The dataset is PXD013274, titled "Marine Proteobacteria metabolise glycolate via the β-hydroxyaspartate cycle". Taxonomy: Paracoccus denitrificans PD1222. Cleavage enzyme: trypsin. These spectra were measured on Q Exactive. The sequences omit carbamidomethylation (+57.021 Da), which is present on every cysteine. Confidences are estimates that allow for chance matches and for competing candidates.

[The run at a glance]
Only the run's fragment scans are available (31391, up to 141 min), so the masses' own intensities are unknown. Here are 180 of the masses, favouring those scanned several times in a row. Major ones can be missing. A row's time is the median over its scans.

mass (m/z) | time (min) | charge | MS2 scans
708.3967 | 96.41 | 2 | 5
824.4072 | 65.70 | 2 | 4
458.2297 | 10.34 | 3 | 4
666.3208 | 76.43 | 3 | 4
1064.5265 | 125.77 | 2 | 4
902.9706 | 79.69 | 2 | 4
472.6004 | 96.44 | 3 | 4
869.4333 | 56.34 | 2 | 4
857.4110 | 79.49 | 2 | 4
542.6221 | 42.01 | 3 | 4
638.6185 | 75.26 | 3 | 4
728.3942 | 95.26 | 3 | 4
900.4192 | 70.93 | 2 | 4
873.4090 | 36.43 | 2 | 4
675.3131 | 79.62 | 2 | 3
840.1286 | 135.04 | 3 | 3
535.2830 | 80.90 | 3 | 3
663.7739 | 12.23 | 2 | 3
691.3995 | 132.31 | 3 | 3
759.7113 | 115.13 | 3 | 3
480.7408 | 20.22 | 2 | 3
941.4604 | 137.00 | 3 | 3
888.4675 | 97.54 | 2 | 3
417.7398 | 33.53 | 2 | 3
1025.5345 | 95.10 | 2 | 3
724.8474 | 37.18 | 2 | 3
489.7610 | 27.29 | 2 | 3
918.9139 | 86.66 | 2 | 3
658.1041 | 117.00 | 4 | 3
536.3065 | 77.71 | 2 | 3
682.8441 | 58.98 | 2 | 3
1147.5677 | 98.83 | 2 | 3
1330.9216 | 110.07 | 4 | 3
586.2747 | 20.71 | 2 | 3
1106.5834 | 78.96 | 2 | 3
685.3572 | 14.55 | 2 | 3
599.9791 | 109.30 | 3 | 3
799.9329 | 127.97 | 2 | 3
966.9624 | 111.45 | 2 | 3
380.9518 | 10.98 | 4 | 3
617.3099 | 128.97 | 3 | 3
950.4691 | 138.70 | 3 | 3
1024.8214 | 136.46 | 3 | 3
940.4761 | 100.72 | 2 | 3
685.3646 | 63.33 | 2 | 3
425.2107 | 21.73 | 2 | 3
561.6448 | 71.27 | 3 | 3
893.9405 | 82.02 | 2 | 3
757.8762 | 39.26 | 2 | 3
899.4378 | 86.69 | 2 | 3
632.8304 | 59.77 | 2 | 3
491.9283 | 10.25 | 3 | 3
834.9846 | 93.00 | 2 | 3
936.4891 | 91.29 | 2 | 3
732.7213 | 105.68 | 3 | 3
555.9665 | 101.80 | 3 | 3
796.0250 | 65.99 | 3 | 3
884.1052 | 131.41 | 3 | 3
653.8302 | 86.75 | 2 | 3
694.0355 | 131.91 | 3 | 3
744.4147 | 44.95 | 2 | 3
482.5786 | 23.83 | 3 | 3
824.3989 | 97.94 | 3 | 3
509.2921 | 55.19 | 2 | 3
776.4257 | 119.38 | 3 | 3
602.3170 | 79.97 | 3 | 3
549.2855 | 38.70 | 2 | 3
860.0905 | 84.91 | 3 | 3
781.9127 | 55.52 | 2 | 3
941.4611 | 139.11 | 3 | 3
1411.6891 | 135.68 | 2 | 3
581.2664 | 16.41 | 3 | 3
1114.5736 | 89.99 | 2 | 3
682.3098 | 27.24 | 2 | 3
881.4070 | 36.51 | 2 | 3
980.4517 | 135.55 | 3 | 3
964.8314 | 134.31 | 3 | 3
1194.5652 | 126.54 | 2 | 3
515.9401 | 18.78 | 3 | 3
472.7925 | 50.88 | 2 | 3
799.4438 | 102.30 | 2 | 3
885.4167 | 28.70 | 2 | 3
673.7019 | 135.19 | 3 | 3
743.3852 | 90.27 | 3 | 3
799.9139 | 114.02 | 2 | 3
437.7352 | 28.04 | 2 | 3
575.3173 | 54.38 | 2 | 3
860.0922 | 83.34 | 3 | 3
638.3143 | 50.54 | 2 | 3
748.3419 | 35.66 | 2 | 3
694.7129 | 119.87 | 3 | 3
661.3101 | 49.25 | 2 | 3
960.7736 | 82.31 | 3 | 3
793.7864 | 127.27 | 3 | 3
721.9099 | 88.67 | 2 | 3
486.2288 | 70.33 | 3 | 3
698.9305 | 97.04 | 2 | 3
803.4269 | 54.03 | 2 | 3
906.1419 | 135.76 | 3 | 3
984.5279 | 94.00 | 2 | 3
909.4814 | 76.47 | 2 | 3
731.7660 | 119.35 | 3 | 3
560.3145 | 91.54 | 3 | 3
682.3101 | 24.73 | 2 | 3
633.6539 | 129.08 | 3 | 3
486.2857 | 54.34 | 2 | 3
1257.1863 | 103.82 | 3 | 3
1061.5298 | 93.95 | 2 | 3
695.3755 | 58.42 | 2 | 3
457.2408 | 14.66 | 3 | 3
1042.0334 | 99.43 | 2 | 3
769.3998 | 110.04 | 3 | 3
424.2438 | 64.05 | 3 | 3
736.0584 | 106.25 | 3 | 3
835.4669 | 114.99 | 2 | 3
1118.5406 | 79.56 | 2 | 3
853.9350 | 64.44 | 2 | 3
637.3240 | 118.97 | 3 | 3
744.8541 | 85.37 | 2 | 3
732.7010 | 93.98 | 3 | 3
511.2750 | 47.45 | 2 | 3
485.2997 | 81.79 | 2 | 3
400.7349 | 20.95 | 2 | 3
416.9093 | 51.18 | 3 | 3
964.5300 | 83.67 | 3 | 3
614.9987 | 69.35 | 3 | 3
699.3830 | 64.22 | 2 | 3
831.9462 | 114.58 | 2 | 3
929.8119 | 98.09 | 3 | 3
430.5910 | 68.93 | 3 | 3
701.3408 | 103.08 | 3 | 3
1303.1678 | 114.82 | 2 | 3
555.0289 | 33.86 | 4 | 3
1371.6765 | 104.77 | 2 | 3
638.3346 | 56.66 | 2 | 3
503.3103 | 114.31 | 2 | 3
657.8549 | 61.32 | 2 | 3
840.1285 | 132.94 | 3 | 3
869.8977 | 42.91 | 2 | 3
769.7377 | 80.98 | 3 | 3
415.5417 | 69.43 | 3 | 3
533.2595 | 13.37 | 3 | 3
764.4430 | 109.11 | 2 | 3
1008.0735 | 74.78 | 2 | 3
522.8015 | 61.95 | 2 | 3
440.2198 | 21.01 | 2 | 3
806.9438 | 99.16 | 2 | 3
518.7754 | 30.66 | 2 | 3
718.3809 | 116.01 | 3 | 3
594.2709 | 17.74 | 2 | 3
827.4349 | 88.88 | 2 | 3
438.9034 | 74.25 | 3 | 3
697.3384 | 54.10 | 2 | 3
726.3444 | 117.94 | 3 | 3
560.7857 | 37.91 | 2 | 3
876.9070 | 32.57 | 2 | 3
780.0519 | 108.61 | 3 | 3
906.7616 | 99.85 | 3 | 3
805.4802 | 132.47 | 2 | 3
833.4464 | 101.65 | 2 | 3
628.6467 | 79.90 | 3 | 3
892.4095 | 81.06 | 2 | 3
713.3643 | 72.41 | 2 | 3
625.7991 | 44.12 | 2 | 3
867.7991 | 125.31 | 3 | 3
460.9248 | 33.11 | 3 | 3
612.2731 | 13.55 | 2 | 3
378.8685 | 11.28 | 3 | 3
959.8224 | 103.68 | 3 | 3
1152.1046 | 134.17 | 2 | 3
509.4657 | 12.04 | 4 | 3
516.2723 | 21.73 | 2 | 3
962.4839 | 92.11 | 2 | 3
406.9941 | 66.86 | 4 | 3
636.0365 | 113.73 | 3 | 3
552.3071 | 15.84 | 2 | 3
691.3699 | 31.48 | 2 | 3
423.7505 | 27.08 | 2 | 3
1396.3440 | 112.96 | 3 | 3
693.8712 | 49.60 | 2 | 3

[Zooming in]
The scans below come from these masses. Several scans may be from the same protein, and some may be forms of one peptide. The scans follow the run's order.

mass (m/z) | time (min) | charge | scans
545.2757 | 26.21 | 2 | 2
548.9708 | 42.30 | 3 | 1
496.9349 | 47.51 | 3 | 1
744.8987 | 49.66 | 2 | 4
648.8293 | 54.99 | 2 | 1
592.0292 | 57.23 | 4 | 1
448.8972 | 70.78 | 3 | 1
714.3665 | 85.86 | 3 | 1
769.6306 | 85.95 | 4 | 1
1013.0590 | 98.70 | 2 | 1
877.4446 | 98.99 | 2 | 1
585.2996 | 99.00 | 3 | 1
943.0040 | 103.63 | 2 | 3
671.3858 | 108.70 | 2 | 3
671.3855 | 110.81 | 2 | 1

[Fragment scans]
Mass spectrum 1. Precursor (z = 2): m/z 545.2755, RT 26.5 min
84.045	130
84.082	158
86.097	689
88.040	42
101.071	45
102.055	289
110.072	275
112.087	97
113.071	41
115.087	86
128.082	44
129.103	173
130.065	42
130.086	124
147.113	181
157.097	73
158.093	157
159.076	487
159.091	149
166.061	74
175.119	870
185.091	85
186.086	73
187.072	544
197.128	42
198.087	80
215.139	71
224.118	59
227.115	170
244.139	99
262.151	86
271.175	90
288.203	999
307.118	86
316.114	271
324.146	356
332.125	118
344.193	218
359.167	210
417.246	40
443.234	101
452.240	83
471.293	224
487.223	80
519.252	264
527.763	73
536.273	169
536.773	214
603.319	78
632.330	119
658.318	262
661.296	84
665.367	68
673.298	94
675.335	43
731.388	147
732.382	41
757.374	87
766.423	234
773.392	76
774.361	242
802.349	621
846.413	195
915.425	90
Ion assignments: {"175.119": "y1", "288.203": "y2", "417.246": "y3", "603.319": "y4", "731.388": "y5", "846.413": "y6", "244.139": "b2", "359.167": "b3", "487.223": "b4", "673.298": "b5", "802.349": "b6", "915.425": "b7", "158.093": "y1-NH3", "271.175": "y2-NH3", "227.115": "b2-NH3", "536.273": "p-H2O^2", "536.773": "p-NH3^2", "84.045": "imm. E-H2O", "86.097": "imm. L/I", "88.040": "imm. D", "101.071": "imm. Q", "102.055": "imm. E", "112.087": "imm. R-NH3", "159.091": "imm. W"}
Candidates, best first: {"SRDQWEIR": "99%"}

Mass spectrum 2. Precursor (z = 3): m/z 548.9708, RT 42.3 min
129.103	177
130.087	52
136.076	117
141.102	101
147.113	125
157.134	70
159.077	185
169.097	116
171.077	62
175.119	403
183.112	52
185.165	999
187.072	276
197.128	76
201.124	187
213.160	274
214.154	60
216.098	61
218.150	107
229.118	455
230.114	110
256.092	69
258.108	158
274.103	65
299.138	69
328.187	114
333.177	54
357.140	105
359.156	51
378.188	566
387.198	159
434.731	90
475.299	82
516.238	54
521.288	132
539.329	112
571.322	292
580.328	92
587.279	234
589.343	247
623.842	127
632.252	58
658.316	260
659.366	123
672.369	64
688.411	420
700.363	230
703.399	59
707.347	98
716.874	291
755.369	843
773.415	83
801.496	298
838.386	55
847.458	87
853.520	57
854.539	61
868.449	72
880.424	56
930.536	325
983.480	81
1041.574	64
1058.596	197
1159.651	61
Ion assignments: {"175.119": "y1", "475.299": "y4", "589.343": "y5", "688.411": "y6", "801.496": "y7", "930.536": "y8", "1058.596": "y9", "1159.651": "y10", "580.328": "y10^2", "623.842": "y11^2", "659.366": "y12^2", "716.874": "y13^2", "773.415": "y14^2", "213.160": "b2", "328.187": "b3", "1041.574": "y9-NH3", "521.288": "y9-NH3^2", "185.165": "a2", "159.077": "AS internal", "187.072": "DA internal", "216.098": "NT internal", "230.114": "TQ internal", "256.092": "DAS-H2O internal", "258.108": "QE internal", "274.103": "DAS internal", "359.156": "TQE internal"}
Candidates, best first: {"VLDASTQEIVNTAKR": "99%"}
Likely co-fragmented peptide: IDLPAAEPDR, charge 2, m/z 548.79; its peaks: b2 229.118, y3 387.198, y4 516.238, y5 587.279, y6 658.316, y7 755.369, y8 868.449, y9 983.480

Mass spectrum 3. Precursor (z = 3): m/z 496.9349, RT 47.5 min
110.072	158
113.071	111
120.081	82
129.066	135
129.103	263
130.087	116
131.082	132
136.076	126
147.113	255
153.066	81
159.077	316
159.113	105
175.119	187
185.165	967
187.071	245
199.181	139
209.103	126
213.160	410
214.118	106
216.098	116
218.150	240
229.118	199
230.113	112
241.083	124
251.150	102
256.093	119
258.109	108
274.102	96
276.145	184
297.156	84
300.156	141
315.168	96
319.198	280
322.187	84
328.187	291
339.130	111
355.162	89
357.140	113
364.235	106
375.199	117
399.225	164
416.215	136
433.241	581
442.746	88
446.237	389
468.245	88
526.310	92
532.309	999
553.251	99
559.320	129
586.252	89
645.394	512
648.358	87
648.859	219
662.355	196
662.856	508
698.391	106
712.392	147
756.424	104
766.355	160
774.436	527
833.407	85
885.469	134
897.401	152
Relative to scan 2, this peptide measures about 156.11 Da lighter. Shared peaks include scan 2's b2 and b3. Moved by the same mass: that scan's y4 to 319.198 (y3 here), y5 to 433.241 (y4 here), y6 to 532.309 (y5 here), y7 to 645.394 (y6 here), y8 to 774.436 (y7 here).
Ion assignments: {"147.113": "y1", "218.150": "y2", "319.198": "y3", "433.241": "y4", "532.309": "y5", "645.394": "y6", "774.436": "y7", "213.160": "b2", "328.187": "b3", "399.225": "b4", "129.103": "y1-H2O", "130.087": "y1-NH3", "416.215": "y4-NH3", "756.424": "y7-H2O", "885.469": "y8-NH3", "442.746": "y8-H2O^2", "468.245": "b5-H2O", "185.165": "a2", "131.082": "AS-CO internal", "159.077": "AS internal", "187.071": "DA internal", "214.118": "VN internal", "216.098": "NT internal", "229.118": "LD internal", "230.113": "TQ internal", "256.093": "DAS-H2O internal", "258.109": "QE internal", "274.102": "DAS internal", "297.156": "VNT-H2O internal", "300.156": "LDA internal", "315.168": "VNT internal"}
Candidates, best first: {"VLDASTQEIVNTAK": "99%"}

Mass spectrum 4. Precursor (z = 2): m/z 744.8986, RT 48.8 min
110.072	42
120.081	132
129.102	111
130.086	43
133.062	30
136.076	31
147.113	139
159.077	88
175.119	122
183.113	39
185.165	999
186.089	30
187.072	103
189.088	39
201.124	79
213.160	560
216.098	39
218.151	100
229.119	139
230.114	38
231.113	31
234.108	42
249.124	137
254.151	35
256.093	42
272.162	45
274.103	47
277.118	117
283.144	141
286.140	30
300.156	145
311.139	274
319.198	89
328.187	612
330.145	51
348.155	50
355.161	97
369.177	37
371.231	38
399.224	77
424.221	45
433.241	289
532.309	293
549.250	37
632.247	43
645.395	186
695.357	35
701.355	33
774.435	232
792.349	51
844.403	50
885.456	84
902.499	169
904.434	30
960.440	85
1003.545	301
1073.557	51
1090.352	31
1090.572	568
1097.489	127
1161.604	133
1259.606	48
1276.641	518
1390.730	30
The same neutral mass as scan 3, at another charge. Recurring here: scan 3's b4, y1, y2, y3, y4, y5, y6 and y7.
Ion assignments: {"147.113": "y1", "218.151": "y2", "319.198": "y3", "433.241": "y4", "532.309": "y5", "645.395": "y6", "774.435": "y7", "902.499": "y8", "1003.545": "y9", "1090.572": "y10", "1161.604": "y11", "1276.641": "y12", "695.357": "y13^2", "213.160": "b2", "328.187": "b3", "399.224": "b4", "844.403": "b8", "129.102": "y1-H2O", "130.086": "y1-NH3", "201.124": "y2-NH3", "1073.557": "y10-NH3", "1259.606": "y12-NH3", "185.165": "a2", "371.231": "a4", "159.077": "AS internal", "187.072": "DA internal", "189.088": "ST internal", "216.098": "NT internal", "229.119": "LD internal", "230.114": "TQ internal", "256.093": "DAS-H2O internal", "274.103": "DAS internal", "300.156": "LDA internal"}
Candidates, best first: {"VLDASTQEIVNTAK": "99%"}

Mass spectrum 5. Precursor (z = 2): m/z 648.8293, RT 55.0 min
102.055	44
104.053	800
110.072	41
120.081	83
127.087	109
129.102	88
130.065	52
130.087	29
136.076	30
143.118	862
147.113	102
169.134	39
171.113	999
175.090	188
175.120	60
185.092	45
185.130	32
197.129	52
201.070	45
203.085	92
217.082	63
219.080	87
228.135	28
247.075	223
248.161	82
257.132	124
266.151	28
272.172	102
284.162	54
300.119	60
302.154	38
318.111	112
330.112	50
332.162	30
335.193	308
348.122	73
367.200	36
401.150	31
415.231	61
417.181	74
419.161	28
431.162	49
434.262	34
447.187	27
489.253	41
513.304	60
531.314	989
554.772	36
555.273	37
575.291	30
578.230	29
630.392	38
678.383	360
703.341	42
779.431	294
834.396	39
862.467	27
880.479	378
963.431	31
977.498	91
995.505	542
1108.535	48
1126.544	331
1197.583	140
Ion assignments: {"147.113": "y1", "248.161": "y2", "335.193": "y3", "434.262": "y4", "531.314": "y5", "678.383": "y6", "779.431": "y7", "880.479": "y8", "995.505": "y9", "1126.544": "y10", "1197.583": "y11", "171.113": "b2", "302.154": "b3", "417.181": "b4", "129.102": "y1-H2O", "130.087": "y1-NH3", "513.304": "y5-H2O", "862.467": "y8-H2O", "977.498": "y9-H2O", "489.253": "y9-H2O^2", "1108.535": "y10-H2O", "554.772": "y10-H2O^2", "143.118": "a2", "169.134": "PV-CO internal", "175.090": "AM-CO internal", "197.129": "PV internal", "203.085": "AM internal", "217.082": "DT internal", "219.080": "MD-CO internal", "247.075": "MD internal", "266.151": "PVS-H2O internal", "284.162": "PVS internal", "318.111": "AMD internal", "330.112": "MDT-H2O internal", "348.122": "MDT internal", "419.161": "AMDT internal", "104.053": "imm. M", "120.081": "imm. F", "555.273": "y10-H2O^2 13C"}
Candidates, best first: {"VAMDTTFPVSTK": "99%"}

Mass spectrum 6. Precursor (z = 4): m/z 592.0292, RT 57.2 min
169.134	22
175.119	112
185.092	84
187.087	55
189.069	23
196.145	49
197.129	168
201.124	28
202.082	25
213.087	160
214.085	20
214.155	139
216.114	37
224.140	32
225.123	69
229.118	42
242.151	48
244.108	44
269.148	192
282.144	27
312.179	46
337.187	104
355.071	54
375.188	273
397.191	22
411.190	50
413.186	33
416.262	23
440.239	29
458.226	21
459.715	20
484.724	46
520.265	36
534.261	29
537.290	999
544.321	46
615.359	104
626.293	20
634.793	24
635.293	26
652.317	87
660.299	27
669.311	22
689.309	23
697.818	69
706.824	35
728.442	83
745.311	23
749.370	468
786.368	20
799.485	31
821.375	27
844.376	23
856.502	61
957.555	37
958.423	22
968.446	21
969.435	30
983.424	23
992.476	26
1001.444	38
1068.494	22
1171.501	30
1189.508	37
Ion assignments: {"175.119": "y1", "312.179": "y2", "440.239": "y3", "537.290": "y4", "269.148": "y4^2", "652.317": "y5", "749.370": "y6", "375.188": "y6^2", "992.476": "y8", "968.446": "y17^2", "242.151": "b2", "520.265": "y4-NH3", "635.293": "y5-NH3", "459.715": "y7-NH3^2", "224.140": "b2-H2O", "225.123": "b2-NH3", "282.144": "b3-NH3", "413.186": "b4-NH3", "821.375": "b8-H2O", "411.190": "b8-H2O^2", "969.435": "b9-NH3", "484.724": "b9-H2O^2", "1068.494": "b10-NH3", "534.261": "b10-H2O^2", "634.793": "b12-H2O^2", "706.824": "b14-H2O^2", "214.155": "a2", "185.092": "PD-CO internal", "189.069": "GM internal", "202.082": "NS internal", "213.087": "PD internal", "216.114": "GW-CO internal", "244.108": "GW internal"}
Candidates, best first: {"QLGMANSHFVNSSGWPDPQHR": "90%"}

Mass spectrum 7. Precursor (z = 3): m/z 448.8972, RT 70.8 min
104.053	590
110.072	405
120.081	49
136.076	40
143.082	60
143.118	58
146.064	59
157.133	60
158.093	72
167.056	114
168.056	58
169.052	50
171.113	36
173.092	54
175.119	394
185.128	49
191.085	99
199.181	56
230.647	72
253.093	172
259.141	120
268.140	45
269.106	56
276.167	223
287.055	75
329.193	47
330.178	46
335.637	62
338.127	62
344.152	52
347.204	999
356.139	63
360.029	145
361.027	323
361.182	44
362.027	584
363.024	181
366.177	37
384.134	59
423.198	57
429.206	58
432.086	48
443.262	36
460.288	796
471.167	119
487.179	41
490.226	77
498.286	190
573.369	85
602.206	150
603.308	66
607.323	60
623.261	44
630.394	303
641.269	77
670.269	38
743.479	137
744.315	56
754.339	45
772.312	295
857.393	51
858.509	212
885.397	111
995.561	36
Ion assignments: {"175.119": "y1", "276.167": "y2", "347.204": "y3", "460.288": "y4", "230.647": "y4^2", "573.369": "y5", "630.394": "y6", "743.479": "y7", "858.509": "y8", "995.561": "y9", "498.286": "y9^2", "607.323": "y11^2", "487.179": "b4", "602.206": "b5", "772.312": "b7", "885.397": "b8", "158.093": "y1-NH3", "259.141": "y2-NH3", "329.193": "y3-H2O", "330.178": "y3-NH3", "443.262": "y4-NH3", "191.085": "a2", "744.315": "a7", "143.118": "LG-CO internal", "157.133": "LA-CO internal", "171.113": "LG internal", "173.092": "AT internal", "185.128": "LA internal", "253.093": "HD internal", "269.106": "MH internal", "338.127": "SMH-H2O internal", "356.139": "SMH internal", "366.177": "HDL internal", "384.134": "MHD internal", "423.198": "HDLG internal", "471.167": "SMHD internal", "104.053": "imm. M", "110.072": "imm. H"}
Candidates, best first: {"MSMHDLGLLATR": "99%"}

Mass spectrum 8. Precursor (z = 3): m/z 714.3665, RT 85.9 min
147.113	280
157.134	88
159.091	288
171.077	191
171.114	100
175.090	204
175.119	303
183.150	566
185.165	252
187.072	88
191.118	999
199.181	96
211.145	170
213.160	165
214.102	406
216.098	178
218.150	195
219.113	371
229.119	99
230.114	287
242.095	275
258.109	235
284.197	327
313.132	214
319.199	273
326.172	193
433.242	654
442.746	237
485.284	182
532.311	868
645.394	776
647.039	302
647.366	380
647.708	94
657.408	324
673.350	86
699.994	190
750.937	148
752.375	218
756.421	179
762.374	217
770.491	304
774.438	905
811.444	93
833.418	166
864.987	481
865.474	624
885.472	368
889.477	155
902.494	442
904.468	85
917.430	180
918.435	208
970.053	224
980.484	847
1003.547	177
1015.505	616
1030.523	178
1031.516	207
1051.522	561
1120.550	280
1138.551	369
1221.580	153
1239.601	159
Relative to scan 3, this peptide measures about 652.29 Da heavier. Shared peaks include scan 3's y1, y2, y3, y4, y5, y6 and y7. Moved by the same mass: scan 3's b3 to 980.484 (b8 here), b4 to 1051.522 (b9 here).
Ion assignments: {"147.113": "y1", "218.150": "y2", "319.199": "y3", "433.242": "y4", "532.311": "y5", "645.394": "y6", "774.438": "y7", "902.494": "y8", "1003.547": "y9", "219.113": "b2", "752.375": "b6", "980.484": "b8", "1051.522": "b9", "1138.551": "b10", "1239.601": "b11", "756.421": "y7-H2O", "885.472": "y8-NH3", "442.746": "y8-H2O^2", "1120.550": "b10-H2O", "191.118": "a2", "185.165": "VL-CO internal", "187.072": "DA internal", "213.160": "VL internal", "216.098": "NT internal", "229.119": "LD internal", "230.114": "TQ internal", "258.109": "QE internal"}
Candidates, best first: {"AFDYRVLDASTQEIVNTAK": "99%"}

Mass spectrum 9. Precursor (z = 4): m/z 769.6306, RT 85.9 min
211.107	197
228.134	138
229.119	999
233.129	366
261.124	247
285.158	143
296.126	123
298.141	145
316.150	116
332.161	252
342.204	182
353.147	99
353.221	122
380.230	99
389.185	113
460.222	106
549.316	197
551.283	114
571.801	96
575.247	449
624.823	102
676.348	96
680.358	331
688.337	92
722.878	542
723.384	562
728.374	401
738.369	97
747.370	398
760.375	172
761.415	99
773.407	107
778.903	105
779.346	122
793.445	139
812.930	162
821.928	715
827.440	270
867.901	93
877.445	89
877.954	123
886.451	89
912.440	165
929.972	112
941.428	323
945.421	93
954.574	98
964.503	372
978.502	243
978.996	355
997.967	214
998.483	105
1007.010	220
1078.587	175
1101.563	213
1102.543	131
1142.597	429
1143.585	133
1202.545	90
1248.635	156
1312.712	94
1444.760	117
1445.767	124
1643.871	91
Ion assignments: {"728.374": "y6", "827.440": "y7", "964.503": "y8", "1101.563": "y9", "551.283": "y9^2", "1248.635": "y10", "624.823": "y10^2", "1444.760": "y12", "722.878": "y12^2", "773.407": "y13^2", "821.928": "y14^2", "886.451": "y15^2", "929.972": "y16^2", "978.502": "y17^2", "1007.010": "y18^2", "229.119": "b2", "342.204": "b3", "812.930": "y14-H2O^2", "877.445": "y15-H2O^2", "998.483": "y18-NH3^2", "211.107": "b2-H2O", "233.129": "PY-CO internal", "261.124": "PY internal", "332.161": "PYA internal", "389.185": "PYAG internal", "460.222": "PYAGA internal", "575.247": "PYAGAD internal", "723.384": "y12^2 13C", "877.954": "y15-H2O^2 13C", "978.996": "y17^2 13C", "1445.767": "y12 13C"}
Candidates, best first: {"EVIPYAGADFGPSEPTPVFHHVGVYAYR": "90%"}

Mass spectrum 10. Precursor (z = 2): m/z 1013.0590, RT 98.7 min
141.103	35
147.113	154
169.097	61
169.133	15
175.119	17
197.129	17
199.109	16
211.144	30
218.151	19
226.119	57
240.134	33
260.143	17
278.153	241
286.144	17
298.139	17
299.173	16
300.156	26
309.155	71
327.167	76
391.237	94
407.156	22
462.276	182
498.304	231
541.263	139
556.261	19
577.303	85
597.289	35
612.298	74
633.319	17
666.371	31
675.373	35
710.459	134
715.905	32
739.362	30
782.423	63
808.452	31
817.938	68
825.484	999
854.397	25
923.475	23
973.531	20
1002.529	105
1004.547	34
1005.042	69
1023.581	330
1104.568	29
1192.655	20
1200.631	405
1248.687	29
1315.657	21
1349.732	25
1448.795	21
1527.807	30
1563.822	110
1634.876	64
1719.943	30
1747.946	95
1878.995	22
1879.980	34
Ion assignments: {"147.113": "y1", "278.153": "y2", "391.237": "y3", "462.276": "y4", "577.303": "y5", "1002.529": "y9", "1200.631": "y11", "1315.657": "y12", "1527.807": "y14", "498.304": "b4", "710.459": "b6", "825.484": "b7", "1023.581": "b9", "1248.687": "b11", "1349.732": "b12", "675.373": "b12^2", "1448.795": "b13", "1563.822": "b14", "782.423": "b14^2", "1634.876": "b15", "817.938": "b15^2", "1747.946": "b16", "1878.995": "b17", "260.143": "y2-H2O", "808.452": "b7-NH3", "666.371": "b12-H2O^2", "715.905": "b13-H2O^2", "1004.547": "p-NH3^2", "199.109": "PT internal", "226.119": "PQ internal", "300.156": "DAL internal", "309.155": "TPQ-H2O internal", "327.167": "TPQ internal", "541.263": "PQTVD internal", "612.298": "PQTVDA internal", "1005.042": "p-NH3^2 13C"}
Candidates, best first: {"RLLDIVDPTPQTVDALMK": "99%"}

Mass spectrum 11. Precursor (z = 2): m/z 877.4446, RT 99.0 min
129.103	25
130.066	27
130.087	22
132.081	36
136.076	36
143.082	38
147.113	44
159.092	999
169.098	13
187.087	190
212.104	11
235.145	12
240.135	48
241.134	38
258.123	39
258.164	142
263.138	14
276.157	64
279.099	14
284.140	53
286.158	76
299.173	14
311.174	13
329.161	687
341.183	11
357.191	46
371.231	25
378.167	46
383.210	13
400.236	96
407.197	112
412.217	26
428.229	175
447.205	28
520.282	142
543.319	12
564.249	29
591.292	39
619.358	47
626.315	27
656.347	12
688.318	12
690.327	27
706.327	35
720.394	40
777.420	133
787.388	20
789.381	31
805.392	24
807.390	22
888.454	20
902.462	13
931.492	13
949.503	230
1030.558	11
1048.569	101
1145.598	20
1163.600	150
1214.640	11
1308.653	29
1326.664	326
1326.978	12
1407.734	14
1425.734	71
Ion assignments: {"147.113": "y1", "276.157": "y2", "407.197": "y3", "520.282": "y4", "619.358": "y5", "720.394": "y6", "777.420": "y7", "949.503": "y9", "1048.569": "y10", "1163.600": "y11", "1326.664": "y12", "1425.734": "y13", "143.082": "b2", "329.161": "b3", "428.229": "b4", "591.292": "b5", "706.327": "b6", "805.392": "b7", "129.103": "y1-H2O", "130.087": "y1-NH3", "931.492": "y9-H2O", "1030.558": "y10-H2O", "1145.598": "y11-H2O", "1308.653": "y12-H2O", "1407.734": "y13-H2O", "688.318": "b6-H2O", "787.388": "b7-H2O", "400.236": "a4", "235.145": "VY-CO internal", "258.123": "AW internal", "263.138": "VY internal", "279.099": "YD internal", "286.158": "WV internal", "357.191": "AWV internal", "371.231": "GTVL internal", "378.167": "VYD internal", "564.249": "WVYD internal", "136.076": "imm. Y", "159.092": "imm. W"}
Candidates, best first: {"AAWVYDVATGTVLMEK": "99%"}

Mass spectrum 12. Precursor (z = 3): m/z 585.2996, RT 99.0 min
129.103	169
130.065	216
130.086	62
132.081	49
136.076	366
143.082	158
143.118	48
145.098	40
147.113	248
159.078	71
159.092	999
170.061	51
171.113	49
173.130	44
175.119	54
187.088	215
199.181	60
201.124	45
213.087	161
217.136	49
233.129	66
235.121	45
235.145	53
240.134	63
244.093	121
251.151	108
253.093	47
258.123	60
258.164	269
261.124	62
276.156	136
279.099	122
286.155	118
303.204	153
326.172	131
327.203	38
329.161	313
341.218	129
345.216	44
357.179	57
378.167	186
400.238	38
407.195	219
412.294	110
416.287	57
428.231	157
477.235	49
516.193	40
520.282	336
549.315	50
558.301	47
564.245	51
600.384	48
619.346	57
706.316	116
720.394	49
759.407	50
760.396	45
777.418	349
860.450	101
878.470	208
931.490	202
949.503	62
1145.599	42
Same neutral mass as scan 11, in a different charge state and at about the same time. Shared peaks include that scan's y1, y2, y3, y4, y5, y6, y7 and y9.
Ion assignments: {"147.113": "y1", "276.156": "y2", "407.195": "y3", "520.282": "y4", "619.346": "y5", "720.394": "y6", "777.418": "y7", "878.470": "y8", "949.503": "y9", "143.082": "b2", "329.161": "b3", "428.231": "b4", "706.316": "b6", "129.103": "y1-H2O", "130.086": "y1-NH3", "759.407": "y7-H2O", "760.396": "y7-NH3", "860.450": "y8-H2O", "931.490": "y9-H2O", "1145.599": "y11-H2O", "400.238": "a4", "143.118": "VA-CO internal", "159.078": "TG internal", "171.113": "VA internal", "173.130": "TV-CO internal", "201.124": "TV internal", "258.123": "AW internal", "279.099": "YD internal", "286.155": "WV internal", "378.167": "VYD internal", "477.235": "VYDV internal", "564.245": "WVYD internal", "136.076": "imm. Y", "159.092": "imm. W"}
Candidates, best first: {"AAWVYDVATGTVLMEK": "99%"}

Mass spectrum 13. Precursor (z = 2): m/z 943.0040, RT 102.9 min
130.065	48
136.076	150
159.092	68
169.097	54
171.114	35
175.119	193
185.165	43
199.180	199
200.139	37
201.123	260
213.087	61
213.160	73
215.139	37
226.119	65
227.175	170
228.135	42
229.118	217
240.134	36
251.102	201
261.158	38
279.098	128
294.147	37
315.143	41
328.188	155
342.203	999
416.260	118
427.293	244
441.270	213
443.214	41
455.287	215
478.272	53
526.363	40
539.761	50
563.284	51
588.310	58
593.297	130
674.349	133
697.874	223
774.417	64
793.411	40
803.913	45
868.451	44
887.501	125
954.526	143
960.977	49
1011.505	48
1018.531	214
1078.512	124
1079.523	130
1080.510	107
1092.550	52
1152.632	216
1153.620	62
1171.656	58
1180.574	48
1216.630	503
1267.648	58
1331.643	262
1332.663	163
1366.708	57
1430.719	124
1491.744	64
Ion assignments: {"294.147": "y2", "478.272": "y4", "593.297": "y5", "793.411": "y7", "1018.531": "y9", "1216.630": "y11", "1331.643": "y12", "1430.719": "y13", "227.175": "b2", "342.203": "b3", "455.287": "b4", "674.349": "y6-H2O", "954.526": "y9-CH4SO", "1152.632": "y11-CH4SO", "1267.648": "y12-CH4SO", "199.180": "a2", "427.293": "a4", "328.188": "DIV internal", "441.270": "LDIV internal", "443.214": "DIVD internal"}
Candidates, best first: {"LLDIVDPTPQTVDALM[+15.9949]K": "99%"}

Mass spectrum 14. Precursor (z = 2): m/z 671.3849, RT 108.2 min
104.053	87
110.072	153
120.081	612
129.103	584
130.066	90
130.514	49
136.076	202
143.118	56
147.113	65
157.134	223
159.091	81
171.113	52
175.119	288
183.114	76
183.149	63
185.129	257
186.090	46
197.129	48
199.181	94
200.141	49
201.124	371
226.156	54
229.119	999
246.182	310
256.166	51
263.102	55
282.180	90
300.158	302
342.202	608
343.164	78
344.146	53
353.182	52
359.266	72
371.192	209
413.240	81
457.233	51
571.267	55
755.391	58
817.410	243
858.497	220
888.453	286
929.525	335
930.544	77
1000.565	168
Ion assignments: {"246.182": "y2", "359.266": "y3", "858.497": "y8", "929.525": "y9", "1000.565": "y10", "229.119": "b2", "342.202": "b3", "413.240": "b4", "755.391": "b8", "201.124": "a2", "157.134": "LA-CO internal", "185.129": "LA internal", "256.166": "LAA internal", "300.158": "DLA internal", "343.164": "AGVD internal", "344.146": "DVE internal", "371.192": "DLAA internal", "457.233": "DVEI internal"}
Candidates, best first: {"LDLAAGVDVEIKV": "99%"}

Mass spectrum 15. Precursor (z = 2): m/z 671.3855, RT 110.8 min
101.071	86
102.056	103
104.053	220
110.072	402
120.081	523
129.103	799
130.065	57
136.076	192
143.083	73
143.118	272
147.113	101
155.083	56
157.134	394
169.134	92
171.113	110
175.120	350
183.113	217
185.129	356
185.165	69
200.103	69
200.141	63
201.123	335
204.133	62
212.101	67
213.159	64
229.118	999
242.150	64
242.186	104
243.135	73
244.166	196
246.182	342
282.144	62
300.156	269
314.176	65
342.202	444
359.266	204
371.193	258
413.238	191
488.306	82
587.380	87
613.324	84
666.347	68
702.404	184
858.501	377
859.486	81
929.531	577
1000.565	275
The same precursor as scan 14, but 3 min later. Recurring here: that scan's b2, b3, b4, y2, y3, y8, y9 and y10.
Ion assignments: {"246.182": "y2", "359.266": "y3", "488.306": "y4", "587.380": "y5", "702.404": "y6", "858.501": "y8", "929.531": "y9", "1000.565": "y10", "229.118": "b2", "342.202": "b3", "413.238": "b4", "201.123": "a2", "143.083": "AA internal", "157.134": "LA-CO internal", "185.129": "LA internal", "200.103": "AAG internal", "242.186": "IK internal", "243.135": "EI internal", "300.156": "DLA internal", "371.193": "DLAA internal", "102.056": "imm. E"}
Candidates, best first: {"LDLAAGVDVEIKV": "99%"}

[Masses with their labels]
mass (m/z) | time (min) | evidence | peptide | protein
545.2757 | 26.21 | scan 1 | SRDQWEIR | rpsJ
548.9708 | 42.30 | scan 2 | VLDASTQEIVNTAKR | rpsJ
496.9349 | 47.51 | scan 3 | VLDASTQEIVNTAK | rpsJ
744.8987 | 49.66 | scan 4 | VLDASTQEIVNTAK | rpsJ
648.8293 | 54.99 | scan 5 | VAMDTTFPVSTK | serine-type D-Ala-D-Ala carboxypeptidase (A1B3Z1)
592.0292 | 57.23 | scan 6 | QLGMANSHFVNSSGWPDPQHR | serine-type D-Ala-D-Ala carboxypeptidase (A1B3Z1)
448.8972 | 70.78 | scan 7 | MSMHDLGLLATR | serine-type D-Ala-D-Ala carboxypeptidase (A1B3Z1)
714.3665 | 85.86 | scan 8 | AFDYRVLDASTQEIVNTAK | rpsJ
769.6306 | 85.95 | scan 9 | EVIPYAGADFGPSEPTPVFHHVGVYAYR | -
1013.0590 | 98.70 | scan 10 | RLLDIVDPTPQTVDALMK | rpsJ
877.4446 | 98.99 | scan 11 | AAWVYDVATGTVLMEK | serine-type D-Ala-D-Ala carboxypeptidase (A1B3Z1)
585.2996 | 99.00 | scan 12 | AAWVYDVATGTVLMEK | serine-type D-Ala-D-Ala carboxypeptidase (A1B3Z1)
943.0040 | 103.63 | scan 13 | LLDIVDPTPQTVDALM[+15.9949]K | rpsJ
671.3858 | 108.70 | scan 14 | LDLAAGVDVEIKV | rpsJ
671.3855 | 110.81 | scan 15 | LDLAAGVDVEIKV | rpsJ

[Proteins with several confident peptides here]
- Scans 1, 2, 3, 4, 8, 10, 13, 14 and 15: 7 peptides of Small ribosomal subunit protein uS10 (rpsJ, A1B026). These scans cover residues 12-31, 61-68 and 72-102 of its 102 residues.
- Scans 5, 6, 7, 11 and 12: 4 peptides of serine-type D-Ala-D-Ala carboxypeptidase (Pden_2143, A1B3Z1). These scans cover residues 28-43, 72-83 and 142-174 of its 385 residues.